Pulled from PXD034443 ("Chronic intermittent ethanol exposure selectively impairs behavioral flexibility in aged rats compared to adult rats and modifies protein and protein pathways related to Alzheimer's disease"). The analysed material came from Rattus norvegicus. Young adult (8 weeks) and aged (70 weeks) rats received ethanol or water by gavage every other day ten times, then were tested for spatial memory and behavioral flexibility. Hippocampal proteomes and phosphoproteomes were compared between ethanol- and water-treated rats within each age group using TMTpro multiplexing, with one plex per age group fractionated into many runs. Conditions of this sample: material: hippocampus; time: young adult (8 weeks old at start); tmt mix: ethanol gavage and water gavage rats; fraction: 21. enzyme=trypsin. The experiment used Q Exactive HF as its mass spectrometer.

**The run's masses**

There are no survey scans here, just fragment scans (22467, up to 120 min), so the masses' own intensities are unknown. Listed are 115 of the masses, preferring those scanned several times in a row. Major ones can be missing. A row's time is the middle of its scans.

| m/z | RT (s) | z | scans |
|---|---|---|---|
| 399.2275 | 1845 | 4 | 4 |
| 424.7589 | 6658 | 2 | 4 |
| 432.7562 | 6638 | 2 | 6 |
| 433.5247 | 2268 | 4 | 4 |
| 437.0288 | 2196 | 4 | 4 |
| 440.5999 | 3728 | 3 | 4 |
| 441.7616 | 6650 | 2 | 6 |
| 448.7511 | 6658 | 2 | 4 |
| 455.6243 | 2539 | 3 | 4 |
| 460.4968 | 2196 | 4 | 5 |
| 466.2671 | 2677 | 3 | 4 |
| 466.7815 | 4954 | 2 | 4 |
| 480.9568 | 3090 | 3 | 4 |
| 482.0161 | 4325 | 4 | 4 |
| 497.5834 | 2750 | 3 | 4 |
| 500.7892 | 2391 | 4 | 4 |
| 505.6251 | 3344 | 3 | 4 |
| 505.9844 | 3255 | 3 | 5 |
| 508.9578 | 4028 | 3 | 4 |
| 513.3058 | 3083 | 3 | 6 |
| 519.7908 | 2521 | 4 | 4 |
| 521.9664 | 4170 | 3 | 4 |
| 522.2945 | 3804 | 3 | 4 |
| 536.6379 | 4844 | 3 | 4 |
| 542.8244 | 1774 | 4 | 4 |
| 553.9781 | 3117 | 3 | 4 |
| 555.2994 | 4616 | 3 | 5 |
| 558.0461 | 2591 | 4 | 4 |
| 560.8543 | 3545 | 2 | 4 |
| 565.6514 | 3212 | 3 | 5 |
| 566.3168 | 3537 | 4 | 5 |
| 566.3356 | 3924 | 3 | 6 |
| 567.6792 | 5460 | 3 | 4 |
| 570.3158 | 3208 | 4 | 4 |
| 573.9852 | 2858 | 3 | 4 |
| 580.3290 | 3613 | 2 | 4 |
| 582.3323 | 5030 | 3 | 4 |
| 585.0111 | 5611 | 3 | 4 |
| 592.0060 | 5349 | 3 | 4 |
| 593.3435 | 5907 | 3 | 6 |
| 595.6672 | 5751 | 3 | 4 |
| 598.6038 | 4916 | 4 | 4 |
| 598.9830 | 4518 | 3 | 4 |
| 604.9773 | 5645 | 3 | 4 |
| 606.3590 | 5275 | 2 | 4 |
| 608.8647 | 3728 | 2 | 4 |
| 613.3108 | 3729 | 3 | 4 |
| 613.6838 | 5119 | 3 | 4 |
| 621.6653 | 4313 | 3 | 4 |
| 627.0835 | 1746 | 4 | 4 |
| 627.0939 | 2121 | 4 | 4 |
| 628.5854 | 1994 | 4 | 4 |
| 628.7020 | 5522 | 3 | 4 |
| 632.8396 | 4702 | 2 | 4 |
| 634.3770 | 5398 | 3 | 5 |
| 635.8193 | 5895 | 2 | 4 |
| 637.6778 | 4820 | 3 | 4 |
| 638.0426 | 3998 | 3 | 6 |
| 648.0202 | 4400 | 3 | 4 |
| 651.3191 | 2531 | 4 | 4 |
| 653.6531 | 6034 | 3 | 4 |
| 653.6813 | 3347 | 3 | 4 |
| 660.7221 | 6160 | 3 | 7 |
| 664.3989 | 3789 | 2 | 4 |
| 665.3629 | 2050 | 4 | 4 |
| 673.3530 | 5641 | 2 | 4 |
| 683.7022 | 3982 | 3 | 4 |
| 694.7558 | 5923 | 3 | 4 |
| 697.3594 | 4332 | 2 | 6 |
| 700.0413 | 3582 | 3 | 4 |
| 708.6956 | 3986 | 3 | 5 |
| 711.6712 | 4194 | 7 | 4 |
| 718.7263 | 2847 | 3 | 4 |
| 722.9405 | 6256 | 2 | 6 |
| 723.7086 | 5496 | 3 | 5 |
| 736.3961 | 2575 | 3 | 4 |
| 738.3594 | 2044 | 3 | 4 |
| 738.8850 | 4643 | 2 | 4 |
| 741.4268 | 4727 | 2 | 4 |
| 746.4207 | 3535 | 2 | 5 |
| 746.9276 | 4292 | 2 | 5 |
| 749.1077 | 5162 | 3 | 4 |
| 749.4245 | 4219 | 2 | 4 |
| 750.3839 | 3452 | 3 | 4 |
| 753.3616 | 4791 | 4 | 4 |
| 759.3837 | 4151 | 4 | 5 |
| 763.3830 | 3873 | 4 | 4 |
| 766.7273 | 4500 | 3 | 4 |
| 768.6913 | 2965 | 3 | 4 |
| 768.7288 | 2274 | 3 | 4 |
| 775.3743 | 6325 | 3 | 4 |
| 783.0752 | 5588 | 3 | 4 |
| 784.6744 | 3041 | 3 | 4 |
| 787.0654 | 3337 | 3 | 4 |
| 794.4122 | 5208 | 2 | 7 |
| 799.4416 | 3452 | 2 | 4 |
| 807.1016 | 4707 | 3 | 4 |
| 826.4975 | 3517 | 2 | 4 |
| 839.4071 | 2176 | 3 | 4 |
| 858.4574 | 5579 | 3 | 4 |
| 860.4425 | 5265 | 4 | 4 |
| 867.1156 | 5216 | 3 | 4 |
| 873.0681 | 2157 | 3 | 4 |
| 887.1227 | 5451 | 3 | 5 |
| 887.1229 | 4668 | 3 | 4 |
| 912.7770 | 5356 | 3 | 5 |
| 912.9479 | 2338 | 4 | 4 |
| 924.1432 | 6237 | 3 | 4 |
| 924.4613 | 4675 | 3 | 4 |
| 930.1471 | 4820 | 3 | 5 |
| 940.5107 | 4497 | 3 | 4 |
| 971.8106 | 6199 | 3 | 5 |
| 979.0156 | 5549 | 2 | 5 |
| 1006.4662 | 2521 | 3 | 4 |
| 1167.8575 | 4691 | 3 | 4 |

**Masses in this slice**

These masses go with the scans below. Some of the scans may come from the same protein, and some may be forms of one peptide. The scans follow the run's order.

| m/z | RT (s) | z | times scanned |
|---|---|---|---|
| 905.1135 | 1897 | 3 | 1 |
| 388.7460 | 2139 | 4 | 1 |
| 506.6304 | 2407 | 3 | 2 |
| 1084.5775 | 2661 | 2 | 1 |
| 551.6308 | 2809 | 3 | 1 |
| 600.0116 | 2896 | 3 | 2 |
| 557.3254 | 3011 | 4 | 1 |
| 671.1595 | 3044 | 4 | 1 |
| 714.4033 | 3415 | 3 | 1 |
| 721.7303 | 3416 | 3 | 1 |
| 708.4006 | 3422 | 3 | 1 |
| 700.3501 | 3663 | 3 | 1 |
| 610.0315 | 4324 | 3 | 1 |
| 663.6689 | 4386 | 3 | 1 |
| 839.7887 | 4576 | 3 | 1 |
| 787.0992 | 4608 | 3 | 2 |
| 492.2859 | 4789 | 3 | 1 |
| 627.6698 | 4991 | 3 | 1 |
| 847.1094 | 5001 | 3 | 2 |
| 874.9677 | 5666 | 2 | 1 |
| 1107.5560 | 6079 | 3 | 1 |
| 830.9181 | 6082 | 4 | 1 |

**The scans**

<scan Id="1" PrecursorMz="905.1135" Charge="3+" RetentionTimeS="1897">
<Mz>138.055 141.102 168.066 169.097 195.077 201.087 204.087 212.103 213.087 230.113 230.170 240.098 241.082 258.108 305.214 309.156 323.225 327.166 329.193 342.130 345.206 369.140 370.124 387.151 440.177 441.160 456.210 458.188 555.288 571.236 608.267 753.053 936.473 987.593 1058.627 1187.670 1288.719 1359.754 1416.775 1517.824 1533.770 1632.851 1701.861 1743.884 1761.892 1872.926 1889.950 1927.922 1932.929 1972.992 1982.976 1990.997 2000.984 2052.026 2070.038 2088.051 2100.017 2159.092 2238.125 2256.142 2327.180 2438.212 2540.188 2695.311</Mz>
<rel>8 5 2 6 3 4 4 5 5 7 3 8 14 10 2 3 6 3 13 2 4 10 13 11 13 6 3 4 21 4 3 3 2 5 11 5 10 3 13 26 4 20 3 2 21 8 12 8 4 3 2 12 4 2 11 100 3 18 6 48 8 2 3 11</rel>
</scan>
Possible identities:
1) QEEAPAPTQEDTGATEAK[TMTpro]PEPGR: near certain, 99%
Ions assigned:
141.10,internal-AP-CO
169.10,internal-AP
201.09,internal-EA
230.11,a2
240.10,b2-H2O
241.08,b2-NH3
258.11,b2
305.21,tag ion
309.16,internal-PTQ-H2O
327.17,internal-PTQ
329.19,y3
369.14,b3-H2O
370.12,b3-NH3
387.15,b3
440.18,b4-H2O
441.16,b4-NH3
456.21,internal-PTQE
458.19,b4
555.29,y5
571.24,internal-PTQED
608.27,b6-H2O
936.47,y15-H2O^2+
987.59,y6
1058.63,y7
1187.67,y8
1288.72,y9
1359.75,y10
1416.78,y11
1517.82,y12
1632.85,y13
1743.88,y14-H2O
1761.89,y14
1872.93,y15-NH3
1889.95,y15
1972.99,y16-H2O
1991.00,y16
2070.04,y17-H2O
2088.05,y17
2159.09,y18
2256.14,y19
2327.18,y20
2438.21,y21-H2O

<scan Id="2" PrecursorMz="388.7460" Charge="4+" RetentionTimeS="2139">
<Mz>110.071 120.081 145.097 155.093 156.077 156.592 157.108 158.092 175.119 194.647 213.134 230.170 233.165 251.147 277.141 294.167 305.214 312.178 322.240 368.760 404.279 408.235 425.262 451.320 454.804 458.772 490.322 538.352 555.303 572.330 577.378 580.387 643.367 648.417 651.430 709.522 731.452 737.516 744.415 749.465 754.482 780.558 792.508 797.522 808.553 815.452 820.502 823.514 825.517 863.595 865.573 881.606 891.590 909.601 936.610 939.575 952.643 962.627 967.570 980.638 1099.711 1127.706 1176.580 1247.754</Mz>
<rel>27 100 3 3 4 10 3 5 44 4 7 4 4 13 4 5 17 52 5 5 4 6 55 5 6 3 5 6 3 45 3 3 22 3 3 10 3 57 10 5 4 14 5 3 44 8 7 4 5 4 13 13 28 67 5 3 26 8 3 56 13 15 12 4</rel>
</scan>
Possible identities:
1) [TMTpro]-K[TMTpro]ATAFLHR: near certain, 99%
Ions assigned:
110.07,immonium H
120.08,immonium F
156.59,y2^2+
157.11,y1-H2O
158.09,y1-NH3
175.12,y1
213.13,y3^2+
294.17,y2-H2O
305.21,tag ion
312.18,y2
425.26,y3
555.30,y4-NH3
572.33,y4
643.37,y5
709.52,a1
737.52,b1
744.42,y6
780.56,a2
808.55,b2
815.45,y7
881.61,a3
891.59,b3-H2O
909.60,b3
952.64,a4
962.63,b4-H2O
980.64,b4
1099.71,a5
1127.71,b5

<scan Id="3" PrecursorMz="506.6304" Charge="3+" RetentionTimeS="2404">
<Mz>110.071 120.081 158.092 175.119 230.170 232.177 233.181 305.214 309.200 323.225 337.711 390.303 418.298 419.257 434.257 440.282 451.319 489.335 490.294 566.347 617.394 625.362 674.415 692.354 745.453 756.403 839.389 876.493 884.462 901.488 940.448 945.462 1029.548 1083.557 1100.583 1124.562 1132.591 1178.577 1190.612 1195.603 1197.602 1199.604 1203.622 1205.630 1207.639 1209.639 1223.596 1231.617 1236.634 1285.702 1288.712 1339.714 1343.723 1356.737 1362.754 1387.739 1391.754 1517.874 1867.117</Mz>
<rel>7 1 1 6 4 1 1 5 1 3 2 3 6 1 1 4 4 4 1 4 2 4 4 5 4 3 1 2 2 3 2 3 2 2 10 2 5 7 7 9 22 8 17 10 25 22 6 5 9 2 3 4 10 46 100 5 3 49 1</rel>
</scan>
Possible identities:
1) [TMTpro]-LAQALQGPLM[Oxidation]R: very likely, 90%
Ions assigned:
158.09,y1-NH3
175.12,y1
305.21,tag ion
390.30,a1
418.30,b1
489.34,b2
617.39,b3
884.46,y8-NH3
901.49,y8
1029.55,y9
1083.56,y10-NH3
1100.58,y10
1517.87,parent

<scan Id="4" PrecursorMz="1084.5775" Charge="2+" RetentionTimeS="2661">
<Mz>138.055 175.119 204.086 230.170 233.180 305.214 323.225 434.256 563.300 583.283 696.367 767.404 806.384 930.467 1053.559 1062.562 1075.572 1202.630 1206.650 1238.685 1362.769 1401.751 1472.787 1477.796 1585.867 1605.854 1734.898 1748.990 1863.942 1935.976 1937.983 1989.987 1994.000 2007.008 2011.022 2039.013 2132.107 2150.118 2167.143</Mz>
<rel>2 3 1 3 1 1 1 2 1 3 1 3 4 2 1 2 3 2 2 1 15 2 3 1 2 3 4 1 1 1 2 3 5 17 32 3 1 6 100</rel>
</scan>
Possible identities:
1) [TMTpro]-EEQDK[TMTpro]YAIGSYTR: near certain, 99%
Ions assigned:
175.12,y1
305.21,tag ion
434.26,b1
563.30,b2
583.28,y5
696.37,y6
767.40,y7
806.38,b4
930.47,y8
1075.57,parent-H2O^2+
1238.69,b5
1362.77,y9
1401.75,b6
1472.79,b7
1477.80,y10
1585.87,b8
1605.85,y11
1734.90,y12

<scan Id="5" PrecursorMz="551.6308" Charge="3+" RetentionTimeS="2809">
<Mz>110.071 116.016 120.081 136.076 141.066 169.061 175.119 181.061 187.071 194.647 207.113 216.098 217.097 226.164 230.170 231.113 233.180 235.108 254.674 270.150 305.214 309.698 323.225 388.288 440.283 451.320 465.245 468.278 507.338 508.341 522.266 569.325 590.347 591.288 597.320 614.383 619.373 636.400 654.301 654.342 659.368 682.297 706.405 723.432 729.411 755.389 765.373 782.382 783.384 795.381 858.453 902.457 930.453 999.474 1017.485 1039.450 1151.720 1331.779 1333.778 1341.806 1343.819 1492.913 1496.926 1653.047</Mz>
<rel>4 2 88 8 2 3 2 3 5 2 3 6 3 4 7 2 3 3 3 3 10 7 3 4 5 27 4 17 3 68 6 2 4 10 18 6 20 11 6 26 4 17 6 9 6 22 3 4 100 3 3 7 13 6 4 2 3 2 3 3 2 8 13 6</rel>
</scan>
Possible identities:
1) [TMTpro]-YEGEFSQGK[TMTpro]: near certain, 99%
Ions assigned:
120.08,immonium F
136.08,immonium Y
169.06,internal-EG-H2O
187.07,internal-EG
207.11,internal-FS-CO
216.10,internal-SQ
217.10,internal-FS-H2O
226.16,y1^2+
235.11,internal-FS
254.67,y2^2+
305.21,tag ion
440.28,a1
451.32,y1
468.28,b1
508.34,y2
569.33,a2
597.32,b2
619.37,y3-NH3
636.40,y3
654.34,b3
706.41,y4-NH3
723.43,y4
755.39,a4
765.37,b4-H2O
783.38,b4
902.46,a5
930.45,b5
999.47,b6-H2O
1017.49,b6

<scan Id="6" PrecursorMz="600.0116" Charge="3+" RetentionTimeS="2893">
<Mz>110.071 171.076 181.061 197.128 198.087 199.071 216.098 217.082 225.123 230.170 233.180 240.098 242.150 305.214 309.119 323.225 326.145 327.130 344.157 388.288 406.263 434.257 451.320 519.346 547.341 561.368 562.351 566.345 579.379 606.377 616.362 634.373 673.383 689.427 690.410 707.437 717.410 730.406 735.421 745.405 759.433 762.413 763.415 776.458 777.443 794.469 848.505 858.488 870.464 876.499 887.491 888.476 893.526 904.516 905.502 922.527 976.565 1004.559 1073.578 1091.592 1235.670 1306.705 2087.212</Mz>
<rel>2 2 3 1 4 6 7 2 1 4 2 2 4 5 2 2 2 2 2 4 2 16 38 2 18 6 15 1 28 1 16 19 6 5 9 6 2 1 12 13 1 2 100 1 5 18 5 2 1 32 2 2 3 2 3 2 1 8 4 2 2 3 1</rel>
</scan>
Possible identities:
1) [TMTpro]-EISELQSQQK[TMTpro]: near certain, 99%
Ions assigned:
198.09,internal-QS-H2O
199.07,internal-SE-H2O
216.10,internal-QS
217.08,internal-SE
242.15,internal-LQ
305.21,tag ion
326.15,internal-QSQ-H2O
344.16,internal-QSQ
406.26,a1
434.26,b1
451.32,y1
519.35,a2
547.34,b2
561.37,y2-H2O
562.35,y2-NH3
579.38,y2
606.38,a3
616.36,b3-H2O
634.37,b3
689.43,y3-H2O
690.41,y3-NH3
707.44,y3
735.42,a4
745.41,b4-H2O
763.42,b4
776.46,y4-H2O
777.44,y4-NH3
794.47,y4
848.51,a5
858.49,b5-H2O
876.50,b5
904.52,y5-H2O
905.50,y5-NH3
922.53,y5
976.57,a6
1004.56,b6
1073.58,b7-H2O
1091.59,b7

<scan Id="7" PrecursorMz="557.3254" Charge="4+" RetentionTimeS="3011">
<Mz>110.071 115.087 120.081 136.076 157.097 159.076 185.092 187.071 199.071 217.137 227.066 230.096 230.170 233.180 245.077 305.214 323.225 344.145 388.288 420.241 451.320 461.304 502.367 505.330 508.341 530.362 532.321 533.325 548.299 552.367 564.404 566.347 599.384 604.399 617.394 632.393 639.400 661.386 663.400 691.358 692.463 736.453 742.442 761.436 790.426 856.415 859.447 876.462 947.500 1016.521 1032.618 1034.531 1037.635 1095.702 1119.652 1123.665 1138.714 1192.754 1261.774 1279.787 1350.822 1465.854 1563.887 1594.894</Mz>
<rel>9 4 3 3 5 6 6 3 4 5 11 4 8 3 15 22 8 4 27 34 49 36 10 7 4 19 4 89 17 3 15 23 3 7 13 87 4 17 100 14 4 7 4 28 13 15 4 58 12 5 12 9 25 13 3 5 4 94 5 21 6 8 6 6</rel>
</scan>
Possible identities:
1) [TMTpro]-DLVEDASPK[TMTpro]PDK[TMTpro]: near certain, 99%
Ions assigned:
157.10,internal-SP-CO
159.08,internal-AS
185.09,internal-SP
187.07,internal-DA
227.07,internal-ED-H2O
245.08,internal-ED
305.21,tag ion
344.15,internal-VED
420.24,b1
451.32,y1
502.37,internal-PK[TMTpro]-CO
505.33,a2
530.36,internal-PK[TMTpro]
533.33,b2
566.35,y2
599.38,internal-SPK[TMTpro]-H2O
604.40,a3
617.39,internal-SPK[TMTpro]
632.39,b3
663.40,y3
742.44,internal-PK[TMTpro]PD
761.44,b4
876.46,b5
947.50,b6
1016.52,b7-H2O
1034.53,b7
1095.70,y4
1192.75,y5
1261.77,y6-H2O
1279.79,y6
1350.82,y7
1465.85,y8
1563.89,b9
1594.89,y9

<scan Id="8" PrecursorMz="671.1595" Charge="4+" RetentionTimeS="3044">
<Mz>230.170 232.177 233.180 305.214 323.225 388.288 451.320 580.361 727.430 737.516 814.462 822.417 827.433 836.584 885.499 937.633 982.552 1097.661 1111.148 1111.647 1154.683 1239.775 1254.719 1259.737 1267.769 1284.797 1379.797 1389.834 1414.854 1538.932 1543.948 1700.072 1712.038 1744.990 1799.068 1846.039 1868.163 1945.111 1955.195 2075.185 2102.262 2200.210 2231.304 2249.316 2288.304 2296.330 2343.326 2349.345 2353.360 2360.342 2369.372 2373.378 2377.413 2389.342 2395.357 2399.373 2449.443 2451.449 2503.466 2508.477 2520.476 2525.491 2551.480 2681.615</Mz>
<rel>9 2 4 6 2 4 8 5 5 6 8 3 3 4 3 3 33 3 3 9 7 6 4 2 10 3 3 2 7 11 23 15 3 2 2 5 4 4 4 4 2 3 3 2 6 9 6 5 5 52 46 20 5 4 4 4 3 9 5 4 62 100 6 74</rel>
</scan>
Possible identities:
1) [TMTpro]-K[TMTpro]VTC[Carbamidomethyl]GIK[TMTpro]PASFEK[TMTpro]: near certain, 99%
Ions assigned:
305.21,tag ion
451.32,y1
580.36,y2
727.43,y3
737.52,b1
814.46,y4
836.58,b2
885.50,y5
937.63,b3
982.55,y6
1097.66,b4
1154.68,b5
1239.78,a6
1267.77,b6
1414.85,y7
1700.07,b7
1744.99,y10
1846.04,y11
1868.16,b9
1945.11,y12
1955.20,b10
2102.26,b11
2231.30,b12
2681.62,parent

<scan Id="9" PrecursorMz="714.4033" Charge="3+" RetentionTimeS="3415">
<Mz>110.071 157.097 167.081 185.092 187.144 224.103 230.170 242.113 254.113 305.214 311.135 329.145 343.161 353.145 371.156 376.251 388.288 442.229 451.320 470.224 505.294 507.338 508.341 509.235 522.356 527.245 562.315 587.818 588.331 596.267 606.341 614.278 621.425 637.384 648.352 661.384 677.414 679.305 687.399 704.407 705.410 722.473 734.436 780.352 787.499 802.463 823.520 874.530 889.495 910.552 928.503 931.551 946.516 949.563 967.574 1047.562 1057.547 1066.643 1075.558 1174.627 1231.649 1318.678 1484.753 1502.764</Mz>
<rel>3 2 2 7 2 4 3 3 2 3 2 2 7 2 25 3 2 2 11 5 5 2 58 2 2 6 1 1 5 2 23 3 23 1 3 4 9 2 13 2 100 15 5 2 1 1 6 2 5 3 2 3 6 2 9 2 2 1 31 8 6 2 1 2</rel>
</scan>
Possible identities:
1) [TMTpro]-AETVPSGEVGSTTLGK[TMTpro]: near certain, 99%
Ions assigned:
157.10,internal-VG
167.08,internal-PS-H2O
185.09,internal-PS
224.10,internal-PSG-H2O
242.11,internal-PSG
305.21,tag ion
343.16,internal-GEVG
371.16,internal-PSGE
376.25,b1
451.32,y1
470.22,internal-PSGEV
505.29,b2
508.34,y2
527.25,internal-PSGEVG
588.33,b3-H2O
606.34,b3
621.43,y3
677.41,a4
687.40,b4-H2O
705.41,b4
722.47,y4
802.46,b5
823.52,y5
889.50,b6
910.55,y6
928.50,b7-H2O
946.52,b7
949.56,y7-H2O
967.57,y7
1047.56,a8
1057.55,b8-H2O
1066.64,y8
1075.56,b8
1174.63,b9
1231.65,b10
1318.68,b11
1502.76,b13-H2O

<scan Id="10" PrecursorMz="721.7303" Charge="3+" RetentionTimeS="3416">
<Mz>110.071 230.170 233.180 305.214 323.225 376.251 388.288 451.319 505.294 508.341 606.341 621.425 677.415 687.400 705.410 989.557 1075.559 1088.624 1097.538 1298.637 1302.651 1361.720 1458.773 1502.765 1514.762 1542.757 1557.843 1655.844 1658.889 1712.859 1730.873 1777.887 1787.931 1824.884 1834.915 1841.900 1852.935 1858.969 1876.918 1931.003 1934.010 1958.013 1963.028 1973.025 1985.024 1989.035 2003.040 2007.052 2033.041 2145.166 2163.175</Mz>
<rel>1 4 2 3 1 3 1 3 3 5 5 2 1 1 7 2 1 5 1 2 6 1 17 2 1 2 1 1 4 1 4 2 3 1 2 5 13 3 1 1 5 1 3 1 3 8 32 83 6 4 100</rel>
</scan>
Possible identities: no confident match

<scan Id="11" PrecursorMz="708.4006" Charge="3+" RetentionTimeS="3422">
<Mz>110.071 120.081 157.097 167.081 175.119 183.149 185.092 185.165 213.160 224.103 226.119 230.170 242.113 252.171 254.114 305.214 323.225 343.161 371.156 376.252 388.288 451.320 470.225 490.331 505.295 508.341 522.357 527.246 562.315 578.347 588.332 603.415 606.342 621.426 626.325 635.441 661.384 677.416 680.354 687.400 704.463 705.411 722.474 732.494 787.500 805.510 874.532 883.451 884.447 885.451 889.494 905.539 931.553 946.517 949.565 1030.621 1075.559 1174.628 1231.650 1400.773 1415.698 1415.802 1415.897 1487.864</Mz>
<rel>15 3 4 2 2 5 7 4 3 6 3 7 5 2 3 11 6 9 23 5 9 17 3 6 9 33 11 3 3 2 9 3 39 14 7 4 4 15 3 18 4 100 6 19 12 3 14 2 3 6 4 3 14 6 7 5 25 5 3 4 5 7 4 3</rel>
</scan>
Relative to scan 9, this peptide measures about 18.01 Da lighter. The peaks in common include that scan's b7, b8, b9, b10, y1, y2, y3 and y4. Shifted by that mass: scan 9's y5 to 805.51, y7 to 949.57.
Possible identities:
1) [TMTpro]-AETVPSGEVGST[Dehydrated]TLGK[TMTpro]: likely, 75%
2) [TMTpro]-AETVPSGEVGSTT[Dehydrated]LGK[TMTpro]: long shot, 5%
Localization is not certain.
Ions assigned for the first candidate:
157.10,internal-VG
167.08,internal-PS-H2O
185.09,internal-PS
224.10,internal-PSG-H2O
242.11,internal-PSG
305.21,tag ion
343.16,internal-GEVG
371.16,internal-PSGE
376.25,b1
451.32,y1
470.23,internal-PSGEV
490.33,y2-H2O
505.30,b2
508.34,y2
527.25,internal-PSGEVG
578.35,a3
588.33,b3-H2O
603.42,y3-H2O
606.34,b3
621.43,y3
677.42,a4
687.40,b4-H2O
704.46,y4-H2O
705.41,b4
722.47,y4
787.50,y5-H2O
805.51,y5
874.53,y6-H2O
889.49,b6
931.55,y7-H2O
946.52,b7
949.57,y7
1030.62,y8-H2O
1075.56,b8
1174.63,b9
1231.65,b10
1400.77,y12-H2O

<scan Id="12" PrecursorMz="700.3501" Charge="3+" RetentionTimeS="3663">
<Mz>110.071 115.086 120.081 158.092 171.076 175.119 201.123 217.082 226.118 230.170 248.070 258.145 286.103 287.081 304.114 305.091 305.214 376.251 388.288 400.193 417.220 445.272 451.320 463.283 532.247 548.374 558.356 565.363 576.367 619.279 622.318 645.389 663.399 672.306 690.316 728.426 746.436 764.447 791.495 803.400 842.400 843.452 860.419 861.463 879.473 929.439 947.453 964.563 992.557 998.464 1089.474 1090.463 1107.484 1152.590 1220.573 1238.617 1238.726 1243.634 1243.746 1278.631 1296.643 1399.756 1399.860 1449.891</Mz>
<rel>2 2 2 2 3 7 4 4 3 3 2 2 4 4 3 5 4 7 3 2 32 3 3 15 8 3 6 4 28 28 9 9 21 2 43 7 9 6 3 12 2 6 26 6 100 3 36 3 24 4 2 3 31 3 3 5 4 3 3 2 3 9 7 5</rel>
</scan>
Possible identities:
1) [TMTpro]-ASLSTDIC[Carbamidomethyl]SGLASDGGGAR: near certain, 99%
Ions assigned:
158.09,y1-NH3
175.12,y1
201.12,internal-SL
217.08,internal-TD
248.07,internal-C[Carbamidomethyl]S
258.15,internal-SGL
286.10,internal-STD-H2O
287.08,internal-C[Carbamidomethyl]SG-H2O
304.11,internal-STD
305.09,internal-C[Carbamidomethyl]SG
305.21,tag ion
376.25,b1
400.19,y5-NH3
417.22,y5
445.27,b2-H2O
463.28,b2
532.25,y6
548.37,a3
558.36,b3-H2O
576.37,b3
619.28,y7
645.39,b4-H2O
663.40,b4
672.31,y8-H2O
690.32,y8
746.44,b5-H2O
764.45,b5
803.40,y9
860.42,y10
861.46,b6-H2O
879.47,b6
929.44,y11-H2O
947.45,y11
964.56,a7
992.56,b7
1089.47,y12-H2O
1090.46,y12-NH3
1107.48,y12
1152.59,b8
1220.57,y13
1278.63,b10-H2O
1296.64,b10

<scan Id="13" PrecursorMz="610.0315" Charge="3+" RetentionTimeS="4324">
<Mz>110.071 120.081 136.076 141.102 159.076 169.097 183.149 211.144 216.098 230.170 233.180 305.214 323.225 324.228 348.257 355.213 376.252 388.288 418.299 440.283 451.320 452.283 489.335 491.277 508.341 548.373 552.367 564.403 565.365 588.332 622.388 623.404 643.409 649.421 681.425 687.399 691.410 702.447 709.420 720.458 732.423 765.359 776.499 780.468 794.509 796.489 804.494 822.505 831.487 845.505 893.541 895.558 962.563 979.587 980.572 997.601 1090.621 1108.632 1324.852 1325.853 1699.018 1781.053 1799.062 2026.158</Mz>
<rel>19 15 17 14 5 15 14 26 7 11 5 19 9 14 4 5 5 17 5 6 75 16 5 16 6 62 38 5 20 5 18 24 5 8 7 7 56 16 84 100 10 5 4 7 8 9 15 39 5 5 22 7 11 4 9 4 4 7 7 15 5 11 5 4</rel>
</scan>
Possible identities:
1) [TMTpro]-FLGSLASQPATK[TMTpro]: near certain, 99%
Ions assigned:
120.08,immonium F
141.10,internal-PA-CO
159.08,internal-AS
169.10,internal-PA
216.10,internal-SQ
305.21,tag ion
451.32,y1
452.28,b1
552.37,y2
565.37,b2
622.39,b3
623.40,y3
681.43,a4
691.41,b4-H2O
702.45,y4-H2O
709.42,b4
720.46,y4
794.51,a5
804.49,b5-H2O
822.51,b5
831.49,y5-NH3
893.54,b6
962.56,b7-H2O
980.57,b7
1090.62,b8-H2O
1108.63,b8

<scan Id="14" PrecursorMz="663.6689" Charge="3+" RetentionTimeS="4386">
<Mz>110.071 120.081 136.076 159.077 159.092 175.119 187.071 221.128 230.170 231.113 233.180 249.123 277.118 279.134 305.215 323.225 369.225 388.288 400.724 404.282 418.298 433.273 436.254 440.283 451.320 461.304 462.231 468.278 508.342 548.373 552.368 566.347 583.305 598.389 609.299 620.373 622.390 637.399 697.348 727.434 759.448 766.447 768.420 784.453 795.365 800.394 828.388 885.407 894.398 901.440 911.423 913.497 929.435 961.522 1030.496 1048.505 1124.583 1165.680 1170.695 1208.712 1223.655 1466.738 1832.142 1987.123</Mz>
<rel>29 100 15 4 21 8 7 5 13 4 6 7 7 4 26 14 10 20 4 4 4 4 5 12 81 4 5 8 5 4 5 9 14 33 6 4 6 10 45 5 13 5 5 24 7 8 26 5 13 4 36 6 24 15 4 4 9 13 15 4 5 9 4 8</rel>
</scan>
Possible identities:
1) [TMTpro]-YDNMTFEGEFK[TMTpro]: near certain, 99%
Ions assigned:
120.08,immonium F
136.08,immonium Y
159.08,internal-EG-CO
187.07,internal-EG
221.13,internal-TF-CO
231.11,internal-TF-H2O
249.12,internal-TF
277.12,internal-FE
305.22,tag ion
440.28,a1
451.32,y1
468.28,b1
583.31,b2
598.39,y2
697.35,b3
727.43,y3
766.45,y4-H2O
784.45,y4
800.39,a4
828.39,b4
901.44,a5
911.42,b5-H2O
913.50,y5
929.44,b5

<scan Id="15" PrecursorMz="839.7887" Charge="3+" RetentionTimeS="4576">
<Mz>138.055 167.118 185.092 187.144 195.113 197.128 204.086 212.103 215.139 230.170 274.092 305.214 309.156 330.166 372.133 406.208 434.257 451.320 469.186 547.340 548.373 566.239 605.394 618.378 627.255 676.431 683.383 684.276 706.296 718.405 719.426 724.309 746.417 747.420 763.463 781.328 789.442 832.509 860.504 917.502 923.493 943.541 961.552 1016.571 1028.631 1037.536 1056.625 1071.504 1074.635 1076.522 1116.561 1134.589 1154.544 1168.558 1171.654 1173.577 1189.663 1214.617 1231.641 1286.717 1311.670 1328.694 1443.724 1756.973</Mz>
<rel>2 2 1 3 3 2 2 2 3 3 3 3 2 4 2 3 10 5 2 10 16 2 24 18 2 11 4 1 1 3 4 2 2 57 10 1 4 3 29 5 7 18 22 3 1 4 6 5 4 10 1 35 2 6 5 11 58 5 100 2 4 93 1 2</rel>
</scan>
Possible identities:
1) [TMTpro]-ELAEITLDPPPNC[Carbamidomethyl]SAGPK[TMTpro]: near certain, 99%
Ions assigned:
167.12,internal-PP-CO
187.14,internal-IT-CO
195.11,internal-PP
197.13,internal-IT-H2O
212.10,internal-PN
215.14,internal-IT
305.21,tag ion
309.16,internal-PPN
330.17,internal-TLD
372.13,internal-PNC[Carbamidomethyl]
406.21,internal-PPPN
434.26,b1
451.32,y1
469.19,internal-PPNC[Carbamidomethyl]
547.34,b2
548.37,y2
566.24,internal-PPPNC[Carbamidomethyl]
605.39,y3
618.38,b3
627.26,internal-PPNC[Carbamidomethyl]SA
676.43,y4
719.43,a4
747.42,b4
763.46,y5
832.51,a5
860.50,b5
923.49,y6
943.54,b6-H2O
961.55,b6
1037.54,y7
1056.63,b7-H2O
1074.64,b7
1134.59,y8
1171.65,b8-H2O
1189.66,b8
1214.62,y9-NH3
1231.64,y9
1286.72,b9
1311.67,y10-NH3
1328.69,y10
1443.72,y11

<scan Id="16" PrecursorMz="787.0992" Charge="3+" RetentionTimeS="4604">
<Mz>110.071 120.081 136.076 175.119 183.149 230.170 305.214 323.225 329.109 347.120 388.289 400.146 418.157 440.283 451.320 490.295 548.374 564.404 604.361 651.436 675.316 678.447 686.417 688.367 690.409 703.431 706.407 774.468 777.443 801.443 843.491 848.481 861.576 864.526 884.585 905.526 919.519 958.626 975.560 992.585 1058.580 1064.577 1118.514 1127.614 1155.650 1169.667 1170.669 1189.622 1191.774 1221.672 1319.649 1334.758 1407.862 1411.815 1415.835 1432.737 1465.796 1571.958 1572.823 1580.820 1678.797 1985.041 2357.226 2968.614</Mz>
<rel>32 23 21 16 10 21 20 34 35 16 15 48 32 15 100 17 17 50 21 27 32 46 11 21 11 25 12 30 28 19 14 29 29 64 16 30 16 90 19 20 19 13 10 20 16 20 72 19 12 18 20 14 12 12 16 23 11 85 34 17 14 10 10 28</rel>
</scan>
Possible identities:
1) [TMTpro]-GQPVDLSGMPPAPEDLK[TMTpro]: near certain, 99%
Ions assigned:
305.21,tag ion
451.32,y1
490.30,b2
564.40,y2
686.42,b4
801.44,b5
905.53,y5
1058.58,b8
1170.67,y8
1189.62,b9

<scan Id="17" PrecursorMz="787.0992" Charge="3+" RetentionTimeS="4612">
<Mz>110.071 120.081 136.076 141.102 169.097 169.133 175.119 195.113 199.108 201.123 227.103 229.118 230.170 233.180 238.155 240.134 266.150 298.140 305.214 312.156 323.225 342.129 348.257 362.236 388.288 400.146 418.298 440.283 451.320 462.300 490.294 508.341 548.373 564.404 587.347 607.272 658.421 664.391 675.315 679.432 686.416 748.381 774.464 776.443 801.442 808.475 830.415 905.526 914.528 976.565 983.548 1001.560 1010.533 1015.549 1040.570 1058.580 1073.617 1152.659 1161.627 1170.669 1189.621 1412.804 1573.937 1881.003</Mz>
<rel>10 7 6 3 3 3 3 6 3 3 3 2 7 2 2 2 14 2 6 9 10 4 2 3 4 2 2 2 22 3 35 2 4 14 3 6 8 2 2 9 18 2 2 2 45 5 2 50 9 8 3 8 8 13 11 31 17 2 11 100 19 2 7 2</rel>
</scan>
The same precursor as scan 16 and at about the same time. Recurring here: that scan's b4, b5, b8, b9, y1, y2, y5 and y8.
Possible identities:
1) [TMTpro]-GQPVDLSGMPPAPEDLK[TMTpro]: near certain, 99%
Ions assigned:
141.10,internal-PA-CO
169.10,internal-PA
195.11,internal-PP
199.11,internal-PE-CO
201.12,internal-LS
227.10,internal-PE
229.12,internal-DL
266.15,internal-PPA
298.14,internal-APE
305.21,tag ion
312.16,internal-PVD
342.13,internal-PED
362.24,b1
451.32,y1
462.30,a2
490.29,b2
564.40,y2
587.35,b3
607.27,internal-PPAPED
658.42,a4
679.43,y3
686.42,b4
801.44,b5
808.48,y4
905.53,y5
914.53,b6
976.57,y6
983.55,b7-H2O
1001.56,b7
1040.57,b8-H2O
1058.58,b8
1073.62,y7
1152.66,y8-H2O
1161.63,a9
1170.67,y8
1189.62,b9

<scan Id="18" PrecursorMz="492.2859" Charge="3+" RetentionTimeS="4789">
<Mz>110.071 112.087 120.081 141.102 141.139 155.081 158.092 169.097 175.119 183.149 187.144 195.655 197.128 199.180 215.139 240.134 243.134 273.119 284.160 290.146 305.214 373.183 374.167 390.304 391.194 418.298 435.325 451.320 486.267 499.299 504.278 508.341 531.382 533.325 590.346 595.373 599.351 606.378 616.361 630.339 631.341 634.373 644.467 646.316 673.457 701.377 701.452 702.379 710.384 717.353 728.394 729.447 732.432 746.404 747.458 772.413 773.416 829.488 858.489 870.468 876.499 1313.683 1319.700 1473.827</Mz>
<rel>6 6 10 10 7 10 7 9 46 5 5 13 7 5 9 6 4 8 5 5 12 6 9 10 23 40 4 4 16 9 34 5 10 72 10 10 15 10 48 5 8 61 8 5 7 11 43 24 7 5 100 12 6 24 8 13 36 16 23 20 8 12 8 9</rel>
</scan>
Possible identities:
1) [TMTpro]-IDTIE[Dehydrated]IITDR: toss-up, 55%
2) [TMTpro]-IDTIEIIT[Dehydrated]DR: long shot, 5%
Localization is not certain.
Ions assigned for the first candidate:
112.09,immonium R-NH3
158.09,y1-NH3
175.12,y1
187.14,internal-TI-CO
197.13,internal-TI-H2O
215.14,internal-TI
273.12,y2-NH3
290.15,y2
305.21,tag ion
373.18,y3-H2O
374.17,y3-NH3
390.30,a1
391.19,y3
418.30,b1
486.27,y4-H2O
504.28,y4
533.33,b2
599.35,y5-H2O
606.38,a3
616.36,b3-H2O
634.37,b3
710.38,y6-H2O
728.39,y6
729.45,b4-H2O
747.46,b4
858.49,b5

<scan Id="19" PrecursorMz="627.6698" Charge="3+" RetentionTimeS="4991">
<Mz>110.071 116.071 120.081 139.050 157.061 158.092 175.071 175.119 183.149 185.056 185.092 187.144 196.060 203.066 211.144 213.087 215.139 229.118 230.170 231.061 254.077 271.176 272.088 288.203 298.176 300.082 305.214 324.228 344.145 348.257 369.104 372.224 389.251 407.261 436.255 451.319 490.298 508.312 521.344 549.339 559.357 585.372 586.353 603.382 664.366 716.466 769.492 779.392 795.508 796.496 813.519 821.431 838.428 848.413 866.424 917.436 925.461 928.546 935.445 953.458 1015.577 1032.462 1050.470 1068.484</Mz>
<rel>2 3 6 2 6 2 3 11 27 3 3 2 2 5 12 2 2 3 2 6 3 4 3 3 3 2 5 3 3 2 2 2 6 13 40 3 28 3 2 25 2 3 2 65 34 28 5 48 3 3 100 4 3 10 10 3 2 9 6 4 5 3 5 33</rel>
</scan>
Possible identities:
1) [TMTpro]-MLDDSSDPILTTIR: near certain, 99%
Ions assigned:
157.06,internal-SS-H2O
158.09,y1-NH3
175.07,internal-SS
175.12,y1
183.15,internal-PI-CO
185.06,internal-DS-H2O
185.09,internal-DP-CO
187.14,internal-LT-CO
203.07,internal-DS
211.14,internal-PI
213.09,internal-DP
215.14,internal-LT
229.12,internal-LD
231.06,internal-DD
271.18,y2-NH3
288.20,y2
305.21,tag ion
324.23,internal-PIL
344.15,internal-LDD
372.22,y3-NH3
389.25,y3
407.26,y7^2+
436.26,b1
490.30,y4
521.34,a2
549.34,b2
585.37,y5-H2O
586.35,y5-NH3
603.38,y5
664.37,b3
716.47,y6
779.39,b4
795.51,y7-H2O
796.50,y7-NH3
813.52,y7
838.43,a5
848.41,b5-H2O
866.42,b5
925.46,a6
928.55,y8
935.45,b6-H2O
953.46,b6
1015.58,y9
1050.47,b7-H2O
1068.48,b7

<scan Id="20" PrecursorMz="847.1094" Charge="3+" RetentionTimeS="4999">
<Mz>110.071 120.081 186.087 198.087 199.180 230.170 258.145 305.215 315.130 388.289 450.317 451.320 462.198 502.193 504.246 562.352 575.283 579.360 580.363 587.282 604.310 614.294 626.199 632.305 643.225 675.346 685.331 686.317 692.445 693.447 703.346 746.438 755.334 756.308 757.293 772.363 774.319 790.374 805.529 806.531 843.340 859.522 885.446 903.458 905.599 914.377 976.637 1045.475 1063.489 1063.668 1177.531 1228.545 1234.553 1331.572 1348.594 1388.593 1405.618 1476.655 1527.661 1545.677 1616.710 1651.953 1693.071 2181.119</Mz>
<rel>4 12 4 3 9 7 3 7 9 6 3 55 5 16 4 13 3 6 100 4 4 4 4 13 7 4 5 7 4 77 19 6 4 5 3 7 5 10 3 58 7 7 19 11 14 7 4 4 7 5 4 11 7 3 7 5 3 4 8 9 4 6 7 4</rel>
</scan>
Possible identities:
1) QGEFGLASIC[Carbamidomethyl]NGGGGASAVLIEK[TMTpro]: near certain, 99%
Ions assigned:
120.08,immonium F
186.09,b2
258.15,internal-SAV
305.22,tag ion
315.13,b3
451.32,y1
462.20,b4
502.19,b5-NH3
562.35,y2-H2O
580.36,y2
604.31,a6
614.29,b6-H2O
632.31,b6
675.35,a7
685.33,b7-H2O
686.32,b7-NH3
693.45,y3
703.35,b7
772.36,b8-H2O
790.37,b8
806.53,y4
885.45,b9-H2O
903.46,b9
905.60,y5
976.64,y6
1045.48,b10-H2O
1063.49,b10
1063.67,y7
1177.53,b11
1234.55,b12
1331.57,b14-NH3
1348.59,b14
1388.59,b15-NH3
1405.62,b15
1476.66,b16
1545.68,b17-H2O
1616.71,b18-H2O

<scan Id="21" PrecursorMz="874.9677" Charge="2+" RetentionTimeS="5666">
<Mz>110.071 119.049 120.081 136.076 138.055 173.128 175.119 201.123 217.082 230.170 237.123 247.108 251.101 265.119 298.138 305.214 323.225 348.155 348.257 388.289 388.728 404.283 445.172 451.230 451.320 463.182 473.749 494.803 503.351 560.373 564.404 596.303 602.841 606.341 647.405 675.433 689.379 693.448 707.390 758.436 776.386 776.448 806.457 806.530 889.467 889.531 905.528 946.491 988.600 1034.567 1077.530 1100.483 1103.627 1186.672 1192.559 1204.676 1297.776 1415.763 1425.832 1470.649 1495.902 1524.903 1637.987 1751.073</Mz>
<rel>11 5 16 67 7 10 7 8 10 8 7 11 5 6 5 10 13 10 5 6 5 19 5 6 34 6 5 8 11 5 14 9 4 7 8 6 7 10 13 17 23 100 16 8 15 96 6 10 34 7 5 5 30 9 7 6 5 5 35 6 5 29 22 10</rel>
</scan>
Possible identities:
1) [TMTpro]-VVGSELVDTYTVY: near certain, 99%
Ions assigned:
136.08,immonium Y
173.13,internal-TV-CO
201.12,internal-TV
217.08,internal-SE
237.12,internal-TY-CO
247.11,internal-TY-H2O
265.12,internal-TY
305.21,tag ion
404.28,b1
503.35,b2
560.37,b3
647.41,b4
758.44,b5-H2O
776.45,b5
889.53,b6
988.60,b7
1103.63,b8
1186.67,b9-H2O
1204.68,b9

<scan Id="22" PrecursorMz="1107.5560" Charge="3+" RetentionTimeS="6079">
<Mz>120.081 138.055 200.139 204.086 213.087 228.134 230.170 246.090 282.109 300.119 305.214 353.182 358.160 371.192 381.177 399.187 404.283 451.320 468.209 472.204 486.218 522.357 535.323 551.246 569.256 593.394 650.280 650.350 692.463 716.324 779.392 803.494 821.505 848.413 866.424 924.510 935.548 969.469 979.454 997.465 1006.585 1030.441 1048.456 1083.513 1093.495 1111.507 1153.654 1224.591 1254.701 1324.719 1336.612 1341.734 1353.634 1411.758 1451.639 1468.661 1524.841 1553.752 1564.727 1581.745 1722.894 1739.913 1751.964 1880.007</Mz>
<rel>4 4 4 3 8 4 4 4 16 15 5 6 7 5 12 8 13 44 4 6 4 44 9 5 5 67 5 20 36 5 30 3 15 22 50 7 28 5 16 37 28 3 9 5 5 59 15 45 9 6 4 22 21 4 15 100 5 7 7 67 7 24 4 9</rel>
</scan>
Possible identities:
1) [TMTpro]-VMDESMNLEDIPDSVSTFANEVAAK[TMTpro]: near certain, 99%
Ions assigned:
120.08,immonium F
200.14,internal-NL-CO
213.09,internal-PD
228.13,internal-NL
246.09,internal-MN
282.11,internal-PDS-H2O
300.12,internal-PDS
305.21,tag ion
358.16,internal-LED
371.19,internal-EVAA
399.19,internal-PDSV
404.28,b1
451.32,y1
472.20,internal-NLED
486.22,internal-PDSVS
522.36,y2
535.32,b2
593.39,y3
650.35,b3
692.46,y4
779.39,b4
803.49,y5-H2O
821.51,y5
848.41,b5-H2O
866.42,b5
935.55,y6
969.47,a6
979.45,b6-H2O
997.47,b6
1006.59,y7
1083.51,a7
1093.50,b7-H2O
1111.51,b7
1153.65,y8
1224.59,b8
1254.70,y9
1336.61,b9-NH3
1341.73,y10
1353.63,b9
1451.64,b10-NH3
1468.66,b10
1553.75,a11
1564.73,b11-NH3
1581.75,b11
1722.89,y14-NH3
1739.91,y14

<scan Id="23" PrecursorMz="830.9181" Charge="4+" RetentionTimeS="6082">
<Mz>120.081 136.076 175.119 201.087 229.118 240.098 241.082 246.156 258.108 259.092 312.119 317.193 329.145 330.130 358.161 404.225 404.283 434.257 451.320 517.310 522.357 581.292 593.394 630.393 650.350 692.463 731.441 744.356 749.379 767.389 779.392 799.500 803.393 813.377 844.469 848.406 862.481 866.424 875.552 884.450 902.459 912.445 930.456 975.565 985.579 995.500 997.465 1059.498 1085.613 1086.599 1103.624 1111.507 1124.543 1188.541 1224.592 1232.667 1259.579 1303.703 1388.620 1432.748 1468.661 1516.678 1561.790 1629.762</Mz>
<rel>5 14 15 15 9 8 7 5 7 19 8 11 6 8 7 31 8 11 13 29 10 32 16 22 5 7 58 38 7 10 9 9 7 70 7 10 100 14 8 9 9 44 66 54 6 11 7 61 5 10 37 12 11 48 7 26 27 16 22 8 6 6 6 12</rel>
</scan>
The same neutral mass as scan 22, at another charge and at about the same time. The peaks in common include that scan's b6, b7, b8, b10, y1, y2, y3 and y4.
Possible identities:
1) [TMTpro]-VMDESMNLEDIPDSVSTFANEVAAK[TMTpro]: very likely, 90%
Ions assigned:
120.08,immonium F
404.28,b1
451.32,y1
517.31,b2-H2O
522.36,y2
593.39,y3
650.35,b3
692.46,y4
779.39,b4
848.41,b5-H2O
866.42,b5
997.47,b6
1111.51,b7
1224.59,b8
1468.66,b10

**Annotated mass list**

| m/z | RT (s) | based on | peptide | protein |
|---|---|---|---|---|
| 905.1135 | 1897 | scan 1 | QEEAPAPTQEDTGATEAK[TMTpro]PEPGR | Wnk2 |
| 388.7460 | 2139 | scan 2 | [TMTpro]-K[TMTpro]ATAFLHR | Wnk2 |
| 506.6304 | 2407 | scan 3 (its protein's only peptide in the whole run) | [TMTpro]-LAQALQGPLM[Oxidation]R | Mlycd (rests on one peptide) |
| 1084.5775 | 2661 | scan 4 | [TMTpro]-EEQDK[TMTpro]YAIGSYTR | Acat1 |
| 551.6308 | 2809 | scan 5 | [TMTpro]-YEGEFSQGK[TMTpro] | Morn4 |
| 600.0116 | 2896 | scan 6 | [TMTpro]-EISELQSQQK[TMTpro] | Wnk2 |
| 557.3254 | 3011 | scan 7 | [TMTpro]-DLVEDASPK[TMTpro]PDK[TMTpro] | Sphkap |
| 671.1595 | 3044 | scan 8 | [TMTpro]-K[TMTpro]VTC[Carbamidomethyl]GIK[TMTpro]PASFEK[TMTpro] | Wnk2 |
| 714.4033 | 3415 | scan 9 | [TMTpro]-AETVPSGEVGSTTLGK[TMTpro] | Gprin1 |
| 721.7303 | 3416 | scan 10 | unknown | - |
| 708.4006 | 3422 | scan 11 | [TMTpro]-AETVPSGEVGST[Dehydrated]TLGK[TMTpro] (site uncertain) | Gprin1 |
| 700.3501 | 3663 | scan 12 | [TMTpro]-ASLSTDIC[Carbamidomethyl]SGLASDGGGAR | Wnk2 |
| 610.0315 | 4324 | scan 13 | [TMTpro]-FLGSLASQPATK[TMTpro] | Acat1 |
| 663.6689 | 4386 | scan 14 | [TMTpro]-YDNMTFEGEFK[TMTpro] | Morn4 |
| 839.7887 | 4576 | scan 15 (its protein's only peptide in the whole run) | [TMTpro]-ELAEITLDPPPNC[Carbamidomethyl]SAGPK[TMTpro] | Ube2e3 (rests on one peptide) |
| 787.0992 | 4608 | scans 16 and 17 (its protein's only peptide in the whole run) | [TMTpro]-GQPVDLSGMPPAPEDLK[TMTpro] | Cc2d1b (rests on one peptide) |
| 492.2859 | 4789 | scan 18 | [TMTpro]-IDTIE[Dehydrated]IITDR (uncertain) | Hnrnpa2b1, if the peptide is right |
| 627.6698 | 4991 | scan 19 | [TMTpro]-MLDDSSDPILTTIR | Gys1 |
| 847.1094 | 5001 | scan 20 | QGEFGLASIC[Carbamidomethyl]NGGGGASAVLIEK[TMTpro] | Acat1 |
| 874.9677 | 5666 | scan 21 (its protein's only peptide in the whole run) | [TMTpro]-VVGSELVDTYTVY | Nisch (rests on one peptide) |
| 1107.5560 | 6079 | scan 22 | [TMTpro]-VMDESMNLEDIPDSVSTFANEVAAK[TMTpro] | Sphkap |
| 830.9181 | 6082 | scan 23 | [TMTpro]-VMDESMNLEDIPDSVSTFANEVAAK[TMTpro] | Sphkap |

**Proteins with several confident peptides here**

- Scans 1, 2, 6, 8 and 12: 5 peptides of non-specific serine/threonine protein kinase (Wnk2, A0A0G2KAS8). These scans cover residues 145-167, 408-420, 1788-1795, 1856-1865 and 1960-1978 of its 2153 residues.
- Scans 4, 13 and 20: 3 peptides of Acetyl-CoA acetyltransferase, mitochondrial (Acat1, P17764). These scans cover residues 52-63, 206-218 and 401-423 of its 424 residues.
- Scans 5 and 14: 2 peptides of MORN repeat-containing protein 4 (Morn4, Q5BJS9). These scans cover residues 62-70 and 80-90 of its 146 residues.
- Scans 7, 22 and 23: 2 peptides of Similar to sphingosine kinase type 1-interacting protein (Predicted) (Sphkap, A6JWC2). These scans cover residues 808-819 and 1046-1070 of its 1727 residues.